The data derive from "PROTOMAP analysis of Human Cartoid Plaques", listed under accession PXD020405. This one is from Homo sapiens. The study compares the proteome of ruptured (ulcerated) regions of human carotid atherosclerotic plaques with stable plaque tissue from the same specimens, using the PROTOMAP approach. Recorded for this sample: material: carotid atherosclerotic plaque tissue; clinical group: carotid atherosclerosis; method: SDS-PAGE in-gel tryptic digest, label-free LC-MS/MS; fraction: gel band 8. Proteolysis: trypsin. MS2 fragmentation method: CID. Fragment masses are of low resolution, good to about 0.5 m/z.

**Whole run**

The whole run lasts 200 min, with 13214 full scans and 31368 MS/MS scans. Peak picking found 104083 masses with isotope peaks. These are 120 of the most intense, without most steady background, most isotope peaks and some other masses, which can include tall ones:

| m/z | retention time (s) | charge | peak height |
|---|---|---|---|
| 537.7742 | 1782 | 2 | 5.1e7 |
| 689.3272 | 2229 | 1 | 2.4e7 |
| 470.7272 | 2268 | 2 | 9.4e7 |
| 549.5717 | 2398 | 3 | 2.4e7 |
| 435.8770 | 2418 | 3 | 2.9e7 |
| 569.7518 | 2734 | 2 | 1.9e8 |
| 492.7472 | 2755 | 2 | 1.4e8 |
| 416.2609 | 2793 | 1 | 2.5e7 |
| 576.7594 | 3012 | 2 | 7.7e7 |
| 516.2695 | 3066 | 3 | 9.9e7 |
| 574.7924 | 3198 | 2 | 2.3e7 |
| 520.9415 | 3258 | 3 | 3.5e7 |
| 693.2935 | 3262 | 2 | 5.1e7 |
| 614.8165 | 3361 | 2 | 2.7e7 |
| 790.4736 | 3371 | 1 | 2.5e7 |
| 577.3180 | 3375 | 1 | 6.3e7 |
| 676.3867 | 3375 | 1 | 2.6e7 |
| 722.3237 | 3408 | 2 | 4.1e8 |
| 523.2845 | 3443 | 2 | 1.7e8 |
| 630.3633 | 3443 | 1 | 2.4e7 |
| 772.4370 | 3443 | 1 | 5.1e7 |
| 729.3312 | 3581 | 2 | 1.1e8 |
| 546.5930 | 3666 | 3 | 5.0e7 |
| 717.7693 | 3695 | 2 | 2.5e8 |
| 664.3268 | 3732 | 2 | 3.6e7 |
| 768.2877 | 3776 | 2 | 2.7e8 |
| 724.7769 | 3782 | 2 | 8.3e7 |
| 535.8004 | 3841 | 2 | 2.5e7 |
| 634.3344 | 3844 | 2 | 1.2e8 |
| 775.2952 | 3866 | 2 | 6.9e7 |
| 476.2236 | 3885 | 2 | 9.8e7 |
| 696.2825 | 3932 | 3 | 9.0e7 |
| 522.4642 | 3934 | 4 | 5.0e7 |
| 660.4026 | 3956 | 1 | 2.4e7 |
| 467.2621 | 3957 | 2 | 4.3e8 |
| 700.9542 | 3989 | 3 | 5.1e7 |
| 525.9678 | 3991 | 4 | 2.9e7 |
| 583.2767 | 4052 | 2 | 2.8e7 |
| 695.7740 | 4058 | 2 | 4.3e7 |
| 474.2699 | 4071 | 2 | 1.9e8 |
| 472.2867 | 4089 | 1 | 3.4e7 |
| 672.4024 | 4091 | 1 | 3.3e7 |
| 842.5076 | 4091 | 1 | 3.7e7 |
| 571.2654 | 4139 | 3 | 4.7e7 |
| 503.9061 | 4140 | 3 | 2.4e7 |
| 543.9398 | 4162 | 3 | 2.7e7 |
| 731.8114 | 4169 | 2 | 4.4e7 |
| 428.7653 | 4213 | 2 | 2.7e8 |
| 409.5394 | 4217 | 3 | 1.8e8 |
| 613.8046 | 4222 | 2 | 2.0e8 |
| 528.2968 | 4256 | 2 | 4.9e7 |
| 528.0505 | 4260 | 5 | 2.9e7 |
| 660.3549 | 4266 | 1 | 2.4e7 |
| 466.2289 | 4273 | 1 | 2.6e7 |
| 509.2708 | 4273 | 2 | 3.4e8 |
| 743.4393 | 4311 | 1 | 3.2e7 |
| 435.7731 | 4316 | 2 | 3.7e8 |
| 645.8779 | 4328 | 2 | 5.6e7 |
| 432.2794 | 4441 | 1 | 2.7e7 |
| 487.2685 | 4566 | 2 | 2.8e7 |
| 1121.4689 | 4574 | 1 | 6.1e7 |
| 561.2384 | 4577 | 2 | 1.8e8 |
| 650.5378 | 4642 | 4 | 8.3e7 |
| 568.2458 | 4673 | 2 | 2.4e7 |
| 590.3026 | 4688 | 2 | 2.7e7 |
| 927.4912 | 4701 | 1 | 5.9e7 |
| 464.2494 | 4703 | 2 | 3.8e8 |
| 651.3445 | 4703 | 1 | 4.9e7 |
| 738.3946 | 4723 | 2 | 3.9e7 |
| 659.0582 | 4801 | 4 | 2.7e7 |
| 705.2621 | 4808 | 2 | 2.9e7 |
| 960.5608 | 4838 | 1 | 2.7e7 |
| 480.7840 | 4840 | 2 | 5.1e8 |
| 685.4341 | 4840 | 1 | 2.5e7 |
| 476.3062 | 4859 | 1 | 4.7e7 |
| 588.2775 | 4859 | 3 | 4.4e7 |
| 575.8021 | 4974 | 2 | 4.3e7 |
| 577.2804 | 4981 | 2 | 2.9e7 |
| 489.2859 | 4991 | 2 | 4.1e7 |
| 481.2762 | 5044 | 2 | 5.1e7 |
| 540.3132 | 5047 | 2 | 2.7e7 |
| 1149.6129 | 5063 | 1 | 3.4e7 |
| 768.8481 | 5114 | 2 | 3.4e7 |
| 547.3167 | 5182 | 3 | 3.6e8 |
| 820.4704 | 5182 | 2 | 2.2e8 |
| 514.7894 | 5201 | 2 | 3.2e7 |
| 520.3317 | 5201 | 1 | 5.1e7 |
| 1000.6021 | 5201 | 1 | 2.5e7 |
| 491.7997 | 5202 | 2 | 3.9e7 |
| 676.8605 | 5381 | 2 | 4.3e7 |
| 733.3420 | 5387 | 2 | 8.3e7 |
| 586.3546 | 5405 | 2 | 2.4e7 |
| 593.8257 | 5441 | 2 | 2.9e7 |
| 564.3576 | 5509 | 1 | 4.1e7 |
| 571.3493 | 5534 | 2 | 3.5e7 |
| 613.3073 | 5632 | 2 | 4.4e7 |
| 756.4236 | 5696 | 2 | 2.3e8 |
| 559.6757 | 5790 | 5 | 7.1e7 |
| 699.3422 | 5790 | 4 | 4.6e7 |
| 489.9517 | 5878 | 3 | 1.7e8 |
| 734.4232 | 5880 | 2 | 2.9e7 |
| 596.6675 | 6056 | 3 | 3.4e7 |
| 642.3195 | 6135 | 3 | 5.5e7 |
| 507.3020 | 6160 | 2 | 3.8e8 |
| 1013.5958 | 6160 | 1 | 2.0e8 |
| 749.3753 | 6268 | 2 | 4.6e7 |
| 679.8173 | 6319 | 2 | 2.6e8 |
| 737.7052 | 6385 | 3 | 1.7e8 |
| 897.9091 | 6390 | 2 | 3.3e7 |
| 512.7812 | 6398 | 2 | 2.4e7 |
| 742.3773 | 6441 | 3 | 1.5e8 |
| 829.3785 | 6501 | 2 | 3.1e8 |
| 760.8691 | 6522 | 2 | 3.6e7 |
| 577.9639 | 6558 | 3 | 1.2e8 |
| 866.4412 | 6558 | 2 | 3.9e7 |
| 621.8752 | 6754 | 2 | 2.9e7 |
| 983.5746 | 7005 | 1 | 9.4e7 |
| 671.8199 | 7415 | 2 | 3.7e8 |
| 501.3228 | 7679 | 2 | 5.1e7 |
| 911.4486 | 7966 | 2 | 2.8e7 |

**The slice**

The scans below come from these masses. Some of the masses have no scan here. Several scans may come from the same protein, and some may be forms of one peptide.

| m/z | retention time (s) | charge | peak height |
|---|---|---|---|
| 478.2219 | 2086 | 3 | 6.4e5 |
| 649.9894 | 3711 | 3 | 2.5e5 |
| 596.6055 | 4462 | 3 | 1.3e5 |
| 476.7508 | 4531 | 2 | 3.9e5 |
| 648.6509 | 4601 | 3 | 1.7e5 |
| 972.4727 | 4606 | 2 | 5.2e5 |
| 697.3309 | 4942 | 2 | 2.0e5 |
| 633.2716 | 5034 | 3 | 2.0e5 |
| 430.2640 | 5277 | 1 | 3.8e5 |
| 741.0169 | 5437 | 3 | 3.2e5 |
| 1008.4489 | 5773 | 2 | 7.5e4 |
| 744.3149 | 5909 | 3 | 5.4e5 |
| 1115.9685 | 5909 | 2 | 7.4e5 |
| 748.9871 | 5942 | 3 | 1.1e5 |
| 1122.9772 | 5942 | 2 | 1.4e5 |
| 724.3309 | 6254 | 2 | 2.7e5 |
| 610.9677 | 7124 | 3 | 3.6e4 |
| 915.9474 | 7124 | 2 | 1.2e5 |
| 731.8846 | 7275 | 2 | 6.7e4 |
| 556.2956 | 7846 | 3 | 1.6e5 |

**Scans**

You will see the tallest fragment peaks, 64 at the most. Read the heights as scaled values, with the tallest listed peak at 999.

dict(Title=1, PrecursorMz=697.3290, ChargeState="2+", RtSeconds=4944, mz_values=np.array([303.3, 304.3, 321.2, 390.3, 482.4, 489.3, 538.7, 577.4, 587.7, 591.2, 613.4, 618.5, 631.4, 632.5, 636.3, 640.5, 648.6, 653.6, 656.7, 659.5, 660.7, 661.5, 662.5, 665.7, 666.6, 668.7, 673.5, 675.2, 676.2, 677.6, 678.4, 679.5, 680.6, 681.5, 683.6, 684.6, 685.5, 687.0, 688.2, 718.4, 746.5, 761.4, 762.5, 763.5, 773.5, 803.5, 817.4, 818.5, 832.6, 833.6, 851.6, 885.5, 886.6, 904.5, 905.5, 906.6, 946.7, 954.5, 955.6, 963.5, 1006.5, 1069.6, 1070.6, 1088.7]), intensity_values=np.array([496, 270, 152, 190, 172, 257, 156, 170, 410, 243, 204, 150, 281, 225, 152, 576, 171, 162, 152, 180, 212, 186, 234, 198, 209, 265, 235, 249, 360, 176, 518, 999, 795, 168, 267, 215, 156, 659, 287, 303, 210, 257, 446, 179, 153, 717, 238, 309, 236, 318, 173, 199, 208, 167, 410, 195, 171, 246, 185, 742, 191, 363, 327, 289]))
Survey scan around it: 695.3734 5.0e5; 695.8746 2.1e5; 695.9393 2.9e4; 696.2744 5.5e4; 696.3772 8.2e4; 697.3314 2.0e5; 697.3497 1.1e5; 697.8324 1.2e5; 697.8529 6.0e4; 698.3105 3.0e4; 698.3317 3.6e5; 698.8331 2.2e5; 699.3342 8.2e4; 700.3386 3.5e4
Assigned peaks: y2-H2O 303.3 | y2 321.2 | b5 577.4 | y4-H2O 613.4 | y4 631.4 | y10++ 640.5 | b6 676.2 | y5 718.4 | b7-NH3 746.5 | y6 817.4 | y7 954.5 | y7 isotope 955.6 | y8 1069.6
Ranked matches:
- NPIDHVSFYC(pam)K - fair
From: Deoxynucleoside triphosphate triphosphohydrolase SAMHD1 (SAMHD1, Q9Y3Z3), if the peptide is right

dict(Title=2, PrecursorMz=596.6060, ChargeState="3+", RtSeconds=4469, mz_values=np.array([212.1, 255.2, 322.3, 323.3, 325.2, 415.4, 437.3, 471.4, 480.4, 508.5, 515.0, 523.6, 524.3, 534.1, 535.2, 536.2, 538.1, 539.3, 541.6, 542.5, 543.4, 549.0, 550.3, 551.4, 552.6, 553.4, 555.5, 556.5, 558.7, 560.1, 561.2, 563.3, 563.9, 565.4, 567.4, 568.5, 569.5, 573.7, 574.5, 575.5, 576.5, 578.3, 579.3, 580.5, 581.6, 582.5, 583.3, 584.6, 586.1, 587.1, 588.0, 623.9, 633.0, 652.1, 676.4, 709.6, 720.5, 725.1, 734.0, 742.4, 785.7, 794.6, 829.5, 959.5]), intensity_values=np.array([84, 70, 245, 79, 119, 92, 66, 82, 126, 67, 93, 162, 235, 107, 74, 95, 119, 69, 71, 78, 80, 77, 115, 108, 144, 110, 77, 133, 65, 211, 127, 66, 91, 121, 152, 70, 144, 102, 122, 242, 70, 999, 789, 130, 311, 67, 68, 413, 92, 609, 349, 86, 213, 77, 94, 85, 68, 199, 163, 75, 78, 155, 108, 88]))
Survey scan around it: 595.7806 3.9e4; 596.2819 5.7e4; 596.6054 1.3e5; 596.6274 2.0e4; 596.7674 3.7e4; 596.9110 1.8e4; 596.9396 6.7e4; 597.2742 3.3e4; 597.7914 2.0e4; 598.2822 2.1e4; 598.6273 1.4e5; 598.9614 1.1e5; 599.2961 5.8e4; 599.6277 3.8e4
Assigned peaks: y2 322.3 | y7++ 415.4 | y3 437.3 | b9-H2O++ 471.4 | b9++ 480.4 | b10-H2O++ 515.0 | b10++ 523.6 | y4 524.3 | y10++ 538.1 | b5-H2O 565.4 | y5-NH3 578.3 | b5 583.3 | b12-H2O++ 623.9 | b12++ 633.0 | y12++ 652.1 | b13++ 676.4 | b14++ 734.0 | y6 742.4 | y14++ 794.6 | y7 829.5 | b9 959.5
Ranked matches:
- SLERPMSSASM(ox)ASDFR - firm
From: Sorbin and SH3 domain-containing protein 2 (SORBS2, O94875)

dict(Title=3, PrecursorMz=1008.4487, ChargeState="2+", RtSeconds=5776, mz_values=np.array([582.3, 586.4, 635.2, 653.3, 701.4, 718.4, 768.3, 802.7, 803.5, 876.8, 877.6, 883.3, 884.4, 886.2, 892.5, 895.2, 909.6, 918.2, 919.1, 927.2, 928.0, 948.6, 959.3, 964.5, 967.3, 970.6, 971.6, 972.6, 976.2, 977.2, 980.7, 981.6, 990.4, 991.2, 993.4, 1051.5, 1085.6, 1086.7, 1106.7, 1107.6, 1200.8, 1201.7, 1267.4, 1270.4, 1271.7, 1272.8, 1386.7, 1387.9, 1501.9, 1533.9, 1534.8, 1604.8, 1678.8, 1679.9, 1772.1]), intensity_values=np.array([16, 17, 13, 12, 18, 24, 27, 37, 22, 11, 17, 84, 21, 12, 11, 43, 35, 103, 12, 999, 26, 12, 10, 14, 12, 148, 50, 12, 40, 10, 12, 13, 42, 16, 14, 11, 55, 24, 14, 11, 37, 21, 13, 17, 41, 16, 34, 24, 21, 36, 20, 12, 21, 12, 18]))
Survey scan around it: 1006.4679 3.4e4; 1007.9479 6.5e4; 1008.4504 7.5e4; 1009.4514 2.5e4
Assigned peaks: b7 768.3 | b8 883.3 | b17++ 918.2
Ranked matches:
- M(ox)TAFDADDPATDNALLRY - good
From: Cadherin-13 (CDH13, P55290)

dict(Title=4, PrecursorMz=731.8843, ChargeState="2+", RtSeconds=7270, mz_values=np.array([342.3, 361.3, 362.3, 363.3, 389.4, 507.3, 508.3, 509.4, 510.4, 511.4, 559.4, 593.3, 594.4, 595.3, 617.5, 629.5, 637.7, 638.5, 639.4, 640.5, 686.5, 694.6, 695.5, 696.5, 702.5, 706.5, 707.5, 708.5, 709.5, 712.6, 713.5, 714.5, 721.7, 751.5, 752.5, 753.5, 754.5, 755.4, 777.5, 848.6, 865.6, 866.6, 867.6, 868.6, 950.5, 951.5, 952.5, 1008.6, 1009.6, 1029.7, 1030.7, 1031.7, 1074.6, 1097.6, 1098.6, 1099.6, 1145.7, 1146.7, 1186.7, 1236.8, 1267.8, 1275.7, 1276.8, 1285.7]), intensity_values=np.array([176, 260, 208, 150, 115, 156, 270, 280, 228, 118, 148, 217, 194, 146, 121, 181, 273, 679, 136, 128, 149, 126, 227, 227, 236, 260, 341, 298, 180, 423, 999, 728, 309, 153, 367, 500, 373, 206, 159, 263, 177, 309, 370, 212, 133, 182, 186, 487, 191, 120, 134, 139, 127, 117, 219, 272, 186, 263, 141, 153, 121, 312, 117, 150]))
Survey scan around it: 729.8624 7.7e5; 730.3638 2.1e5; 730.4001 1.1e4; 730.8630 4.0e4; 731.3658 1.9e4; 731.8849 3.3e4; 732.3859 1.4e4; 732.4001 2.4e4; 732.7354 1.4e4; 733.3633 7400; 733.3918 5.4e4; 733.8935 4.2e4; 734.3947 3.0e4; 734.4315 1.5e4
Assigned peaks: b3 342.3 | y3 389.4 | y5 559.4 | b6 686.5 | y6 706.5 | y7 777.5 | y8 848.6 | y9 1008.6 | y9 isotope 1009.6 | b10 1074.6 | y11 1236.8
Ranked matches:
- LLDIC(cam)AAM(ox)GLLEK - good
From: Probable bifunctional dTTP/UTP pyrophosphatase/methyltransferase protein (ASMTL, O95671)

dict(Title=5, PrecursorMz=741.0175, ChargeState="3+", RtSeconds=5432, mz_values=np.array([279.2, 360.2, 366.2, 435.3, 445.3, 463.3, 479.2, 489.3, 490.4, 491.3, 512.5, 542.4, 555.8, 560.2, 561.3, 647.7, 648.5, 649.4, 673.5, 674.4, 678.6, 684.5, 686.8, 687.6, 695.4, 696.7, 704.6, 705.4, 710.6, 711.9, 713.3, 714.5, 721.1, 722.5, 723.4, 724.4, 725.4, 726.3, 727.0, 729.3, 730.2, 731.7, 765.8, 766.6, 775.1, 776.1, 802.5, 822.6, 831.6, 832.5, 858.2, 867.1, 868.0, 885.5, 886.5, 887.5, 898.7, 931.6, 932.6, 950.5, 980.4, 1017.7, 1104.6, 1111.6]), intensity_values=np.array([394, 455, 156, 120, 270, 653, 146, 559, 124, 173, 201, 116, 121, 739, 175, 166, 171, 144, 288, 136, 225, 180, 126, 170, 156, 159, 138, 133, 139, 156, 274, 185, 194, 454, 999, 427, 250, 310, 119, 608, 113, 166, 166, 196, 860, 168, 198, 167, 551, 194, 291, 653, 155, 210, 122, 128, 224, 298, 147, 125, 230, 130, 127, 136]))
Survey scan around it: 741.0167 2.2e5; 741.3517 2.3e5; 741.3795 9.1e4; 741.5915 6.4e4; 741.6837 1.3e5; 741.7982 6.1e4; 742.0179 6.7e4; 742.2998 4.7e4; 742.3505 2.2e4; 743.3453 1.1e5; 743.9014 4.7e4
Assigned peaks: y3 360.2 | y4 489.3 | y4 isotope 490.4 | y5-H2O 542.4 | y5 or y10++ 560.2 | y6 673.5 | y6 isotope 674.4 | b7-H2O 695.4 | b13++ 710.6 | b7 713.3 | b14++ 775.1 | y7 802.5 | b15-H2O++ 822.6 | b15++ 831.6 | b16++ 867.1 | y16++ 898.7 | b17++ 931.6
Ranked matches:
- QPTVTSVC(cam)SE(me)TSQELAEGQR - speculative
From: PDZ and LIM domain protein 5 (PDLIM5, Q96HC4), if the peptide is right

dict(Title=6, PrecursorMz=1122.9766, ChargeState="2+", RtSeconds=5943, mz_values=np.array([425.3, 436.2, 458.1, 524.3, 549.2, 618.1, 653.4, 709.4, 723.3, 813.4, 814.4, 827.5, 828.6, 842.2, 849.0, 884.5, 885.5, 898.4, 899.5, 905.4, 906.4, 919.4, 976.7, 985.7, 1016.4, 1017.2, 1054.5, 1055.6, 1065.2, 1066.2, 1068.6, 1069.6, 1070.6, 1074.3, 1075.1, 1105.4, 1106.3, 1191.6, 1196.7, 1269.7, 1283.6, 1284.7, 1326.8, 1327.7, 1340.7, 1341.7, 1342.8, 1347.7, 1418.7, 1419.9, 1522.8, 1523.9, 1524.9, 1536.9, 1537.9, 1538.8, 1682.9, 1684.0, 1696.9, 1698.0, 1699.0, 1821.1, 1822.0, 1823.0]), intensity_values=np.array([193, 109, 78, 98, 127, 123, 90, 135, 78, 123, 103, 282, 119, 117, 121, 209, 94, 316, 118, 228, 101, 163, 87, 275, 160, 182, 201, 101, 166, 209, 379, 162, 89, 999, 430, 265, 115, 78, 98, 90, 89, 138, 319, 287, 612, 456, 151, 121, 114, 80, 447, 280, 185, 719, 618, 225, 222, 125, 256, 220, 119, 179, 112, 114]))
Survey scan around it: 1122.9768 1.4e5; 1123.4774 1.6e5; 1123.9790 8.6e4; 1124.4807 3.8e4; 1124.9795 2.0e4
Assigned peaks: y3 425.3 | b3 436.2 | y4 524.3 | b4 549.2 | y5 653.4 | b5 709.4 | y6 827.5 | y6 isotope 828.6 | y15++ 849.0 | y7 898.4 | y7 isotope 899.5 | b7 905.4 | b7 isotope 906.4 | y17-H2O++ 976.7 | y17++ 985.7 | y9 1068.6 | y9 isotope 1069.6 | y10 1196.7 | y11 1283.6 | y12 1340.7 | y12 isotope 1341.7 | b12 1347.7 | b13 1418.7 | b13 isotope 1419.9 | y14 1536.9 | y14 isotope 1537.9 | y15 1696.9 | y15 isotope 1698.0
Ranked matches:
- C(cam)DC(cam)IC(cam)PVGSQGLAC(pam)EVSYR - good
From: Complement component C8 beta chain (C8B, P07358)

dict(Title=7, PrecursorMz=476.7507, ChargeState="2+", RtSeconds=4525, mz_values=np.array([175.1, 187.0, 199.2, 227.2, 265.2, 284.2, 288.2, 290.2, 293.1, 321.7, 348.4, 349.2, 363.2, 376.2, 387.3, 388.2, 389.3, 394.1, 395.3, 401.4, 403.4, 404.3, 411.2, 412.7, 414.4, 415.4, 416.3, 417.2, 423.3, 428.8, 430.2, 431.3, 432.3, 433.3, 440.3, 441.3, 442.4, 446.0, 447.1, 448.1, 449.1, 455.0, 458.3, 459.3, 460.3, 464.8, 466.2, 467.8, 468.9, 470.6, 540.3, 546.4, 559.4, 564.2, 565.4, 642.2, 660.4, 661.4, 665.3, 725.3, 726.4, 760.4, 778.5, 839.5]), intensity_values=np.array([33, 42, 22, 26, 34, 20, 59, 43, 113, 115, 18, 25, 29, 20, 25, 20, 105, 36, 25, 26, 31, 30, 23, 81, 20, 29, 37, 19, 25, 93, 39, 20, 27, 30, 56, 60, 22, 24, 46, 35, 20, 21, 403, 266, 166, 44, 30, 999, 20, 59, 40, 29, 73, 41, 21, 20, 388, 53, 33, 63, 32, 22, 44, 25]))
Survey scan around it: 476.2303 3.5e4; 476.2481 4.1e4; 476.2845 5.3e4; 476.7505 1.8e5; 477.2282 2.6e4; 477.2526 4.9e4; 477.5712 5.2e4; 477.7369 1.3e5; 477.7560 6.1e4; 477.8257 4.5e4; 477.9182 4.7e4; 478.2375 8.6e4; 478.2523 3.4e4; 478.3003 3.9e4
Assigned peaks: b2 288.2 | b3 389.3 | a4 432.3 | b4 460.3 | precursor-H2O++ 467.8 | b6-H2O 660.4 | b6-H2O isotope 661.4 | y6 665.3 | y7 778.5
Ranked matches:
- C(pam)ITAM(ox)AKK - good
From: Paxillin (PXN, P49023)

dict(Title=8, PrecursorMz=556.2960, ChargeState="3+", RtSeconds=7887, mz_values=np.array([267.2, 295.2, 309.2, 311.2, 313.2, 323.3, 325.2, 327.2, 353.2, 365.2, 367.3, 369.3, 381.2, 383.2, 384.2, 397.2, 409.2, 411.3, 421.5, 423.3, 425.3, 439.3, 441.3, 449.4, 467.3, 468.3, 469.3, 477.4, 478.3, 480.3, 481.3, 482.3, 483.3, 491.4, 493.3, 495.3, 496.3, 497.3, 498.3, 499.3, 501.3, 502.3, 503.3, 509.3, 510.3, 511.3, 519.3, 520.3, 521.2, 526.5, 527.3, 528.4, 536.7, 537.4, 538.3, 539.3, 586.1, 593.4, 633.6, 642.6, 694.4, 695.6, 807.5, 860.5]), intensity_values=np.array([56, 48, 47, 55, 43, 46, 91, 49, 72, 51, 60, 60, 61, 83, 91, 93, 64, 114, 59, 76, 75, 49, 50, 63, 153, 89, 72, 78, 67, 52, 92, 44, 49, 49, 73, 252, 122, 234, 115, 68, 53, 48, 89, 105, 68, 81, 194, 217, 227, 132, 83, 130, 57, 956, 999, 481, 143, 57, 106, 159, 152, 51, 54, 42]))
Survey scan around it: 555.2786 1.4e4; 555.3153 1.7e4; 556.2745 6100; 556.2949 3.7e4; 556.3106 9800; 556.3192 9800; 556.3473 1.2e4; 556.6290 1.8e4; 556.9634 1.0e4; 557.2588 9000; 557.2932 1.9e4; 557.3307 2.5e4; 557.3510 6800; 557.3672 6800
Assigned peaks: b4 384.2 | b5-NH3 480.3 | b5 497.3 | y9++ 528.4 | b10++ 537.4 | y10++ 586.1 | y5 593.4 | y11++ 642.6 | y6 694.4 | y6 isotope 695.6 | y7 807.5 | b8 860.5
Ranked matches:
- VGNIIDTM(ox)ITDAFLK - firm
From: Deoxynucleoside triphosphate triphosphohydrolase SAMHD1 (SAMHD1, Q9Y3Z3)

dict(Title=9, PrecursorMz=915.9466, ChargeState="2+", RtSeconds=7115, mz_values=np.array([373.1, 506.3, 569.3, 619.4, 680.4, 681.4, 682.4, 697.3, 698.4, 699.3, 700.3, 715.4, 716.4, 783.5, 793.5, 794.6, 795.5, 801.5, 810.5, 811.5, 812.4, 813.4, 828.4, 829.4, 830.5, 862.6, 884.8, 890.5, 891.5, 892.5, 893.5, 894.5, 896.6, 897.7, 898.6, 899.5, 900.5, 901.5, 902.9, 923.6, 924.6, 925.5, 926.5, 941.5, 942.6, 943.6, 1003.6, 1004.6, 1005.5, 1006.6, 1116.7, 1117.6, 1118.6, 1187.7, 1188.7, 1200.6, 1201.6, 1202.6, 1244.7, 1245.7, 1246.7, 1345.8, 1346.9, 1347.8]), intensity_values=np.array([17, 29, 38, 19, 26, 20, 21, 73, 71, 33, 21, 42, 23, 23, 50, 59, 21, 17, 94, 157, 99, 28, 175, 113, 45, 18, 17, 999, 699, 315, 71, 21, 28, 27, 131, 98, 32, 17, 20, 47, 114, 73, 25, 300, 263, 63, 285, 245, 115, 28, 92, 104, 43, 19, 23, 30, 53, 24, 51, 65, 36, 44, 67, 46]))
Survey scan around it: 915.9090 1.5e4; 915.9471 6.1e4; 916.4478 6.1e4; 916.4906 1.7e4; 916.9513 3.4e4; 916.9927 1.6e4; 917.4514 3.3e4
Assigned peaks: y4 506.3 | b5-H2O 569.3 | y5 619.4 | b7-H2O 697.3 | b7 715.4 | b7 isotope 716.4 | y6 793.5 | y14++ 794.6 | b8-H2O 810.5 | b8-NH3 811.5 | b8-NH3 isotope 812.4 | b8 828.4 | b8 isotope 829.4 | y7 890.5 | y7 isotope 891.5 | b9-H2O 923.6 | b9-NH3 924.6 | b9-NH3 isotope 925.5 | b9 941.5 | y8 1003.6 | y9 1116.7 | y11 1244.7 | y12 1345.8
Ranked matches:
- ENEITGALLPC(pam)LDESR - good
From: Deoxynucleoside triphosphate triphosphohydrolase SAMHD1 (SAMHD1, Q9Y3Z3)

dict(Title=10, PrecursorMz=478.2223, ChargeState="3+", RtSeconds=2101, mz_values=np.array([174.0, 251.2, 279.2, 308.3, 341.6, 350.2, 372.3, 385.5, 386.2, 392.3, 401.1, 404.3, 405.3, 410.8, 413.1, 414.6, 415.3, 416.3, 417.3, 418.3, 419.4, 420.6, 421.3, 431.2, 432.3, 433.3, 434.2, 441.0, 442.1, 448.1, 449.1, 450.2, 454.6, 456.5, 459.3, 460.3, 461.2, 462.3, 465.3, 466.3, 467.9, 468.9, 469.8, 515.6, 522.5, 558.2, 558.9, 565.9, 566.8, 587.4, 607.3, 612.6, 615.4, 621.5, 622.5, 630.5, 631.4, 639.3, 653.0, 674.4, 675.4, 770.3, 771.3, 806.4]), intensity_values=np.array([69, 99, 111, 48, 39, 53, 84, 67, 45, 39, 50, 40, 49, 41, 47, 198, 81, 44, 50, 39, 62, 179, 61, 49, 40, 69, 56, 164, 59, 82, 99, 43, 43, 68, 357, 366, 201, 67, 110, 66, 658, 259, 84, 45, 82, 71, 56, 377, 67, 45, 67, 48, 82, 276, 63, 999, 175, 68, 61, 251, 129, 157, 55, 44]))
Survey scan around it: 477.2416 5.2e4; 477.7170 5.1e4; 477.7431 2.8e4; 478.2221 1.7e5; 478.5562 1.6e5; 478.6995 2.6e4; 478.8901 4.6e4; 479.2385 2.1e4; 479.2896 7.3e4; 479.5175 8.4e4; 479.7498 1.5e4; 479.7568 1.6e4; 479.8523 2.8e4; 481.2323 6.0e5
Assigned peaks: none
Ranked matches: no reliable match

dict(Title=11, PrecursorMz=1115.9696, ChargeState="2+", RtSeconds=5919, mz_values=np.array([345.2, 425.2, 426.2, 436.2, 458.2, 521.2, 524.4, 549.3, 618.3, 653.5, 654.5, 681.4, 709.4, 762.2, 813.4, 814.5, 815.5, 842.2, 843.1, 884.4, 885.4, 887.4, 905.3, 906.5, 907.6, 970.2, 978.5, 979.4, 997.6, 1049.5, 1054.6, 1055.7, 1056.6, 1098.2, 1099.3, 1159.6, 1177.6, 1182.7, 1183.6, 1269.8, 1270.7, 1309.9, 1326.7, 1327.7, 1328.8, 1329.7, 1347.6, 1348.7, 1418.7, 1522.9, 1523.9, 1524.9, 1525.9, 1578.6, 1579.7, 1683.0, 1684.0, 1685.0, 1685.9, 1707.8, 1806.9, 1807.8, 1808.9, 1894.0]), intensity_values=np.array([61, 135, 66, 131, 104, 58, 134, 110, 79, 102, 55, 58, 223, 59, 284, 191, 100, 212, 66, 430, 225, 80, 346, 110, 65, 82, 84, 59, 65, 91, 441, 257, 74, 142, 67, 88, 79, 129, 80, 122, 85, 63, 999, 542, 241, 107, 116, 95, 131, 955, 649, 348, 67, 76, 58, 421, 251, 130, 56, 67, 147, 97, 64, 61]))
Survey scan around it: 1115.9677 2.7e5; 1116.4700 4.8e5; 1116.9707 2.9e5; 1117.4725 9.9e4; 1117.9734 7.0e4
Compared with scan 6, the neutral mass is about 14.01 Da lighter. Shared peaks include scan 6's b4, b5, b7, b12, b13, y3, y4 and y5. Moved by the same mass: that scan's y6 to 813.4, y7 to 884.4, y9 to 1054.6, y10 to 1182.7, y11 to 1269.8.
Assigned peaks: y3 425.2 | b3 436.2 | a4 521.2 | y4 524.4 | b4 549.3 | y5 653.5 | y5 isotope 654.5 | a5 681.4 | b5 709.4 | y14++ 762.2 | y6 813.4 | y6 isotope 814.5 | y15++ 842.2 | y7 884.4 | y7 isotope 885.4 | b7-H2O 887.4 | b7 905.3 | b7 isotope 906.5 | y17++ 978.5 | y8 997.6 | b9 1049.5 | y9 1054.6 | y9 isotope 1055.7 | b10-H2O 1159.6 | b10 1177.6 | y10 1182.7 | y10 isotope 1183.6 | y11 1269.8 | y11 isotope 1270.7 | y12 1326.7 | y12 isotope 1327.7 | b12 1347.6 | b12 isotope 1348.7 | b13 1418.7 | y14 1522.9 | y14 isotope 1523.9 | b14 1578.6 | b14 isotope 1579.7 | y15 1683.0 | y15 isotope 1684.0 | b15 1707.8 | b16 1806.9 | b16 isotope 1807.8 | b17 1894.0
Ranked matches:
- C(cam)DC(cam)IC(cam)PVGSQGLAC(cam)EVSYR - firm
From: Complement component C8 beta chain (C8B, P07358)

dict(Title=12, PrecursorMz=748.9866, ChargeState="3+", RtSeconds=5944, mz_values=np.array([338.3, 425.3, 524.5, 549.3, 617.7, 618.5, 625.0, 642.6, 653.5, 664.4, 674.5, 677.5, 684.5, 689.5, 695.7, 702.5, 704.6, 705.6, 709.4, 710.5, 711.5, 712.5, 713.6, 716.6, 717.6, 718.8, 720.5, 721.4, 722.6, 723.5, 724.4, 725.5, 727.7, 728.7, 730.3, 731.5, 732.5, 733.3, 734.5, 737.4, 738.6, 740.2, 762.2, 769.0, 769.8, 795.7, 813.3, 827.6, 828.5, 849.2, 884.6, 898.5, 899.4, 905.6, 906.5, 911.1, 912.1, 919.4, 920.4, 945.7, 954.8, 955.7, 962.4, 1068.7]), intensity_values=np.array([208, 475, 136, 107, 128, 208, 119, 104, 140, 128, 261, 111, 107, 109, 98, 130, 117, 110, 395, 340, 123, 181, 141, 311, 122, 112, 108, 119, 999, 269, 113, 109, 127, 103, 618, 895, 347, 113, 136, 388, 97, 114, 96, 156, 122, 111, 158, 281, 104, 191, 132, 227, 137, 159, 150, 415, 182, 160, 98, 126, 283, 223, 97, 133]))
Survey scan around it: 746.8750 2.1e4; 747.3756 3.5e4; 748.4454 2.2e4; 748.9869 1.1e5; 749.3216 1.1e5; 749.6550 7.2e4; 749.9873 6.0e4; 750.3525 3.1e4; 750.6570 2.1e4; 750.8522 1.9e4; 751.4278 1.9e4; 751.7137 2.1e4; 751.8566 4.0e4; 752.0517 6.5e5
The same neutral mass as scan 6, at another charge and at about the same time. Recurring here: scan 6's b5, y3, y4, y5, y6, y7, y9 and y15++.
Assigned peaks: y2 338.3 | y3 425.3 | y4 524.5 | b4 549.3 | y11++ 642.6 | y5 653.5 | b12++ 674.5 | b5 709.4 | y13++ 720.5 | y14++ 769.0 | y6 827.6 | y6 isotope 828.5 | y15++ 849.2 | y7 898.5 | y7 isotope 899.4 | b7 or y16++ 905.6 | b16++ 911.1 | b17++ 954.8 | b8 962.4 | y9 1068.7
Ranked matches:
- C(cam)DC(cam)IC(cam)PVGSQGLAC(pam)EVSYR - fair
From: Complement component C8 beta chain (C8B, P07358), if the peptide is right

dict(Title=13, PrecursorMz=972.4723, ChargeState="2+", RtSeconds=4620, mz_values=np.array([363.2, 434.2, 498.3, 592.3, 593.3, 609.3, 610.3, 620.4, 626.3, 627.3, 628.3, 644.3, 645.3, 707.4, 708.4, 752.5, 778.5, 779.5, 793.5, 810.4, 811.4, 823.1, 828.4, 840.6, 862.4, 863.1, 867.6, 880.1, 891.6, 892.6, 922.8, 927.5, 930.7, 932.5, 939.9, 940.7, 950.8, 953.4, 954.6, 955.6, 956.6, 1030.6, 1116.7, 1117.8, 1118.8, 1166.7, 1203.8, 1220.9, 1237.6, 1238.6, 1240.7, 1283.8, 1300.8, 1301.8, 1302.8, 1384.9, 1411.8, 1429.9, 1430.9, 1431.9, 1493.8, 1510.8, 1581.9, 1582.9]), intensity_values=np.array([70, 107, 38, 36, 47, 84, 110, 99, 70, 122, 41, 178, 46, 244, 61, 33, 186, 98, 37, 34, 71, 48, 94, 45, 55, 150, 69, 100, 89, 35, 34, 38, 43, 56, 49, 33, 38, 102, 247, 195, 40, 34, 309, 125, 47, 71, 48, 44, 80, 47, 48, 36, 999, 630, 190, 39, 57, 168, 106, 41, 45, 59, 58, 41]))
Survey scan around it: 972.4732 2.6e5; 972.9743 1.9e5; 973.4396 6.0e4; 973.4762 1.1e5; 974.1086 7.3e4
Assigned peaks: y3 363.2 | y4 434.2 | b5-NH3 498.3 | y6 620.4 | b6-H2O 626.3 | b6-NH3 627.3 | b6-NH3 isotope 628.3 | b6 644.3 | b6 isotope 645.3 | y7 707.4 | y7 isotope 708.4 | y8 778.5 | b8-H2O 810.4 | b8-NH3 811.4 | y16++ 823.1 | b8 828.4 | y17++ 880.1 | y9 891.6 | y9 isotope 892.6 | y11 1116.7 | y11 isotope 1117.8 | b11 1166.7 | y12 1203.8 | b12 1237.6 | b12 isotope 1238.6 | y13-NH3 1283.8 | y13 1300.8 | y13 isotope 1301.8 | y14 1429.9 | y14 isotope 1430.9 | b15-NH3 1493.8 | b15 1510.8 | b16 1581.9 | b16 isotope 1582.9
Ranked matches:
- ANNSQEPSPQLASSVASTR - firm
From: PDZ and LIM domain protein 5 (PDLIM5, Q96HC4)

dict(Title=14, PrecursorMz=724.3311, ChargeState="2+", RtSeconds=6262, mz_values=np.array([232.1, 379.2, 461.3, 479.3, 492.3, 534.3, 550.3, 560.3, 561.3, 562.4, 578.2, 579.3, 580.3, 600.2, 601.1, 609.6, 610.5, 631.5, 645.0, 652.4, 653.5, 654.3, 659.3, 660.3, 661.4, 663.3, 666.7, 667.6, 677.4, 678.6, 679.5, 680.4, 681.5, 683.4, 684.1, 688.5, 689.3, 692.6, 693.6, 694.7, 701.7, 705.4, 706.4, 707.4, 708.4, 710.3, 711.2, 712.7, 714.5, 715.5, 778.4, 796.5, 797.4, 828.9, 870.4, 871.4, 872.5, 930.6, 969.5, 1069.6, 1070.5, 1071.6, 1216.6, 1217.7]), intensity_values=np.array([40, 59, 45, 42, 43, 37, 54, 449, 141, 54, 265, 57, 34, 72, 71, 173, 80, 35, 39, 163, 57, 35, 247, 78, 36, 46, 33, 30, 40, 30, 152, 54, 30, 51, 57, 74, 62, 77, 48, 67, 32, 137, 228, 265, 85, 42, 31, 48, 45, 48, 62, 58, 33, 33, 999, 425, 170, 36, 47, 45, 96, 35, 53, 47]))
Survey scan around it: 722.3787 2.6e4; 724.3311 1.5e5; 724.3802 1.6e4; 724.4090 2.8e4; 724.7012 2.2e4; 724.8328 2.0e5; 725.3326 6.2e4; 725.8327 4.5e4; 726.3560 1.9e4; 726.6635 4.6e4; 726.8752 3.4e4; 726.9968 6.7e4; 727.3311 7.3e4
Assigned peaks: y2 232.1 | y3 379.2 | b4-H2O 461.3 | b4 479.3 | y4 492.3 | a5 550.3 | b5-H2O 560.3 | b5-H2O isotope 561.3 | b5 578.2 | b5 isotope 579.3 | y10++ 609.6 | y5 652.4 | y5 isotope 653.5 | y11++ 659.3 | y6-H2O 705.4 | y6-NH3 706.4 | b6-H2O 707.4 | b6-H2O isotope 708.4 | precursor-H2O++ 715.5 | b7-H2O 778.4 | b7 796.5 | b7 isotope 797.4 | y7 870.4 | y7 isotope 871.4 | y8 969.5 | b9 1069.6 | y9 1070.5 | y9 isotope 1071.6 | b10 1216.6
Ranked matches:
- MVM(ox)TVFAC(cam)LM(ox)GR - good
From: Plastin-3 (PLS3, P13797)

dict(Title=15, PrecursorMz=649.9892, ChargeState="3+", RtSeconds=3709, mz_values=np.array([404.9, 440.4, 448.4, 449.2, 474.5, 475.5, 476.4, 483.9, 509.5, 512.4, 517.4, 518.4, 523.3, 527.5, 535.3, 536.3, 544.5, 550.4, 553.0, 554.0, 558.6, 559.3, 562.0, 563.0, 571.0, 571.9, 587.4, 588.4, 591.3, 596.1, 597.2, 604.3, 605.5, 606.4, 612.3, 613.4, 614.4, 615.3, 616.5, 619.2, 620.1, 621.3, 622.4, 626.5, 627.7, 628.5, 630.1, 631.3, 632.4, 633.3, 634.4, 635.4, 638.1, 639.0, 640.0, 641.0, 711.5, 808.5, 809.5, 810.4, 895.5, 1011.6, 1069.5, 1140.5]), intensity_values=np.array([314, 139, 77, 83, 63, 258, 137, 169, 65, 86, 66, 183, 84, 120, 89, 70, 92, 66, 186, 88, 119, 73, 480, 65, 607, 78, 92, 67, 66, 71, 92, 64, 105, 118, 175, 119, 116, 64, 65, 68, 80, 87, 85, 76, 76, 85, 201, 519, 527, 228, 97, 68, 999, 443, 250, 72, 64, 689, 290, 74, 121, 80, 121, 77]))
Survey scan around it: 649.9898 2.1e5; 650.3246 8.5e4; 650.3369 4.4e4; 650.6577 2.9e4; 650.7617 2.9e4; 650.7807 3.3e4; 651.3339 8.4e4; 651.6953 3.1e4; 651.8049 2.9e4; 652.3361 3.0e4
Assigned peaks: y8++ 404.9 | b7++ 440.4 | y9++ 448.4 | y5 449.2 | b8++ 483.9 | b9-H2O++ 518.4 | b9++ 527.5 | y11++ 535.3 | b10-H2O++ 562.0 | b10++ 571.0 | y6 612.3 | b11++ 619.2 | y7 711.5 | y8 808.5 | y8 isotope 809.5 | y9 895.5 | y11 1069.5 | b10 1140.5
Ranked matches:
- FIHQQPQSSSPVYGSSAK - good
From: Paxillin (PXN, P49023)

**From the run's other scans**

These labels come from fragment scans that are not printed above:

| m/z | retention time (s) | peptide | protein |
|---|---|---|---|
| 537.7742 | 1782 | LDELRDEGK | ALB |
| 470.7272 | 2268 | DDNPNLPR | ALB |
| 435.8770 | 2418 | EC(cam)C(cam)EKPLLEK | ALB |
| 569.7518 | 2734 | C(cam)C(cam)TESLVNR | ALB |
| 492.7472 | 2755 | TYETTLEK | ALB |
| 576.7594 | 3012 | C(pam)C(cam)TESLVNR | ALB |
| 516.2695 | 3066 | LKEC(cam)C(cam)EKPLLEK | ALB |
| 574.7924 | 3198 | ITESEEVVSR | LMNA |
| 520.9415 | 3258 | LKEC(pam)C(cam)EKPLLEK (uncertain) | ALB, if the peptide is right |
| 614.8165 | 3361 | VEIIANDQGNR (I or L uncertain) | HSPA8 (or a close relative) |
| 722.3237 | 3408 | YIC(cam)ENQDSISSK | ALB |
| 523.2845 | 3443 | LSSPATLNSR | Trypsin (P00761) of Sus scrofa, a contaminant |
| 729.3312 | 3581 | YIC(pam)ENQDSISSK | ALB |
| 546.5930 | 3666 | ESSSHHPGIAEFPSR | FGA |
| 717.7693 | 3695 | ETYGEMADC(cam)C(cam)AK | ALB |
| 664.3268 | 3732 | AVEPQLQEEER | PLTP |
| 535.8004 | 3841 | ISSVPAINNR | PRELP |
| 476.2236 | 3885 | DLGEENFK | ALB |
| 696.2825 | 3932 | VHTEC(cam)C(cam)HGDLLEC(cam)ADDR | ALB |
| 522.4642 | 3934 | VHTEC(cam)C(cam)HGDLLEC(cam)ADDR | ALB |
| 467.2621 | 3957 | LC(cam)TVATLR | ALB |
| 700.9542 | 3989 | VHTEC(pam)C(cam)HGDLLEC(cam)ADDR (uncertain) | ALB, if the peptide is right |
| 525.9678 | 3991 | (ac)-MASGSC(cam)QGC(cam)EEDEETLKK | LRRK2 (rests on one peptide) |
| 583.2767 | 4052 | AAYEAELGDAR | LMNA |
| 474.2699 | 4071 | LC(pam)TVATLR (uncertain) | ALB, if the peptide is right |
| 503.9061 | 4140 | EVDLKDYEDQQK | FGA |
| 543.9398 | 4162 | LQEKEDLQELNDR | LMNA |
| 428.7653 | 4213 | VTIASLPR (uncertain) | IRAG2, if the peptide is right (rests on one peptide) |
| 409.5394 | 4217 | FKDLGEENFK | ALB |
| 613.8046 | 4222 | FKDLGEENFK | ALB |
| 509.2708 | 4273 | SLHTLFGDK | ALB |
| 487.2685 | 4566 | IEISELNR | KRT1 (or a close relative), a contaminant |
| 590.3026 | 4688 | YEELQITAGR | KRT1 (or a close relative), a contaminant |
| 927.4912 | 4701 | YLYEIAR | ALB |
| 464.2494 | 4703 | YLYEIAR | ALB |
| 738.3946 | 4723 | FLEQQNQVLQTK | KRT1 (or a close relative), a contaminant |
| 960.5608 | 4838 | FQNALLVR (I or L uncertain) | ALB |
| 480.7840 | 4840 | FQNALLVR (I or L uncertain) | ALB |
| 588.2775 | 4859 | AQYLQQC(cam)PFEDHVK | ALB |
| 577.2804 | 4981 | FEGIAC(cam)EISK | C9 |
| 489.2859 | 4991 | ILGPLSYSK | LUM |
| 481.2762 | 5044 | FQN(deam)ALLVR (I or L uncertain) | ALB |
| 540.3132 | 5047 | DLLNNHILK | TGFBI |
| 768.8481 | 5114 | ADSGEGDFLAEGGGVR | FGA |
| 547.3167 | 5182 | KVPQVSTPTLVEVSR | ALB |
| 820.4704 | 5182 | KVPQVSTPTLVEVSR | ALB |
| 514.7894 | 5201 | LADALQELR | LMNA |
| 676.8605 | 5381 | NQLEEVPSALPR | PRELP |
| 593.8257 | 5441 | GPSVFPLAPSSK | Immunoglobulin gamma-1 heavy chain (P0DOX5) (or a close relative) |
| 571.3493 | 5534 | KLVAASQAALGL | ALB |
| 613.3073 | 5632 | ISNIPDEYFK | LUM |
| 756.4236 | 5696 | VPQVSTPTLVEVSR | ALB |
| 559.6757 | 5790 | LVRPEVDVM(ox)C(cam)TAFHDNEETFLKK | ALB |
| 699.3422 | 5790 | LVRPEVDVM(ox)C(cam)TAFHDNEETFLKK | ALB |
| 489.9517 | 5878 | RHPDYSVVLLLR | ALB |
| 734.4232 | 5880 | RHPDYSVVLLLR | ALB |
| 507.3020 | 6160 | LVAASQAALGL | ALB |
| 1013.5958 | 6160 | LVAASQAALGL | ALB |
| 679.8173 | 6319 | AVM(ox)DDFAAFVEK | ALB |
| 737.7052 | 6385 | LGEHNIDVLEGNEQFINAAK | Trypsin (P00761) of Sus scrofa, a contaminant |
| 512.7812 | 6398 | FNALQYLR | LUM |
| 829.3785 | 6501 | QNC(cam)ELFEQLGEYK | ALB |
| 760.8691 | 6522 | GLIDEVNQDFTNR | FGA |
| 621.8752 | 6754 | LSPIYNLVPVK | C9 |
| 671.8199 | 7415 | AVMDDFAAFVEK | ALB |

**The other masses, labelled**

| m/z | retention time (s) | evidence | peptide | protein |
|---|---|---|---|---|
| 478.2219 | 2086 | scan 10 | unknown | - |
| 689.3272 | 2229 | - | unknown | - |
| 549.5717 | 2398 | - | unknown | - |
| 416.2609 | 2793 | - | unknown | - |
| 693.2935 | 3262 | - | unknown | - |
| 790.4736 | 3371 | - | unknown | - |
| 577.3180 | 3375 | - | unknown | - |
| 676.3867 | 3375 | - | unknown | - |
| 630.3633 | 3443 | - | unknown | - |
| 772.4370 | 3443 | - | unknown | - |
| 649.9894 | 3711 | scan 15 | FIHQQPQSSSPVYGSSAK | PXN |
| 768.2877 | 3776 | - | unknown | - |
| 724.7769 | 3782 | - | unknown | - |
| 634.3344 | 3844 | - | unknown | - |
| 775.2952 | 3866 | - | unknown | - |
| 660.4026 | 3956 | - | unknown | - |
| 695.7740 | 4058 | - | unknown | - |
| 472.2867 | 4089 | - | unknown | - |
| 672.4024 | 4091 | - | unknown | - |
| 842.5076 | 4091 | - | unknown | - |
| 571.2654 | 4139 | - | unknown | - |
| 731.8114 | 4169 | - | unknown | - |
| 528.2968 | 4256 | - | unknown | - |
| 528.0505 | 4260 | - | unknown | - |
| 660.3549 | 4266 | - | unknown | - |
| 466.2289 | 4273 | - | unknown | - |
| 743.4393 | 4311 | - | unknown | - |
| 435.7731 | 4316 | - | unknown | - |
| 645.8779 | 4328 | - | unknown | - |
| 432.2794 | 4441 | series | likely an ethoxylated polymer, in a series with steps of C2H4O | - |
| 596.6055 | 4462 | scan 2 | SLERPMSSASM(ox)ASDFR | SORBS2 |
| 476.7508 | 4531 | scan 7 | C(pam)ITAM(ox)AKK | PXN |
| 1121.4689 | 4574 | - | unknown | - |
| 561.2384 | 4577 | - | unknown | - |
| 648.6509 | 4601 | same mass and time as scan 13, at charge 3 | ANNSQEPSPQLASSVASTR | PDLIM5 |
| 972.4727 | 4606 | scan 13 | ANNSQEPSPQLASSVASTR | PDLIM5 |
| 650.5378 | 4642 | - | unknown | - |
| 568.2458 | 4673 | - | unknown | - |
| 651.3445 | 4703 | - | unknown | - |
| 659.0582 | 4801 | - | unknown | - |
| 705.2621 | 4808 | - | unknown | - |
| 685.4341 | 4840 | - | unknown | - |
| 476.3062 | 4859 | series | likely an ethoxylated polymer, in a series with steps of C2H4O | - |
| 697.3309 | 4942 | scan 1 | NPIDHVSFYC(pam)K (uncertain) | SAMHD1, if the peptide is right |
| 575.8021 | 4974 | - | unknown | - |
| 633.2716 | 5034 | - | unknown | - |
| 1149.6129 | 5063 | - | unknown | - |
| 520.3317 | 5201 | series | likely an ethoxylated polymer, in a series with steps of C2H4O | - |
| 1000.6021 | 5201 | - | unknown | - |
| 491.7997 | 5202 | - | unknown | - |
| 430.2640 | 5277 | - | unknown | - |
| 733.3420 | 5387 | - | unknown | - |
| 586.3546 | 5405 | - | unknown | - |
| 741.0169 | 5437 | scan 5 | QPTVTSVC(cam)SE(me)TSQELAEGQR (only a guess) | PDLIM5, if the peptide is right |
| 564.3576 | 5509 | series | likely an ethoxylated polymer, in a series with steps of C2H4O | - |
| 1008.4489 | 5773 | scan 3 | M(ox)TAFDADDPATDNALLRY | CDH13 |
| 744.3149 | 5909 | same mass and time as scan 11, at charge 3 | C(cam)DC(cam)IC(cam)PVGSQGLAC(cam)EVSYR | C8B |
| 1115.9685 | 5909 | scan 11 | C(cam)DC(cam)IC(cam)PVGSQGLAC(cam)EVSYR | C8B |
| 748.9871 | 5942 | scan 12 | C(cam)DC(cam)IC(cam)PVGSQGLAC(pam)EVSYR (uncertain) | C8B, if the peptide is right |
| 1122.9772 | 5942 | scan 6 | C(cam)DC(cam)IC(cam)PVGSQGLAC(pam)EVSYR | C8B |
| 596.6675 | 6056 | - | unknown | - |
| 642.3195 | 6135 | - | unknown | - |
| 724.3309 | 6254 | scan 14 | MVM(ox)TVFAC(cam)LM(ox)GR | PLS3 |
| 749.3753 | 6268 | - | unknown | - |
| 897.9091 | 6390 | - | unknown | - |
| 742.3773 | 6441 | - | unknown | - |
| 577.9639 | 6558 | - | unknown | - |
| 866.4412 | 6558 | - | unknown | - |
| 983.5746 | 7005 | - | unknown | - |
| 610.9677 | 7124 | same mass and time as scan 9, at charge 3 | ENEITGALLPC(pam)LDESR | SAMHD1 |
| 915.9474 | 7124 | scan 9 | ENEITGALLPC(pam)LDESR | SAMHD1 |
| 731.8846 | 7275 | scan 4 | LLDIC(cam)AAM(ox)GLLEK | ASMTL |
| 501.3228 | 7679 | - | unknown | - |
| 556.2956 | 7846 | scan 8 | VGNIIDTM(ox)ITDAFLK | SAMHD1 |
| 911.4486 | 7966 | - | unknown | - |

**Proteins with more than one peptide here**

- Scans 7 and 15: 2 peptides of Paxillin (PXN, P49023). These scans cover residues 76-93 and 546-553 of its 591 residues.
- Scans 8 and 9: 2 peptides of Deoxynucleoside triphosphate triphosphohydrolase SAMHD1 (SAMHD1, Q9Y3Z3). These scans cover residues 70-85 and 378-392 of its 626 residues. Scan 1 may belong here too.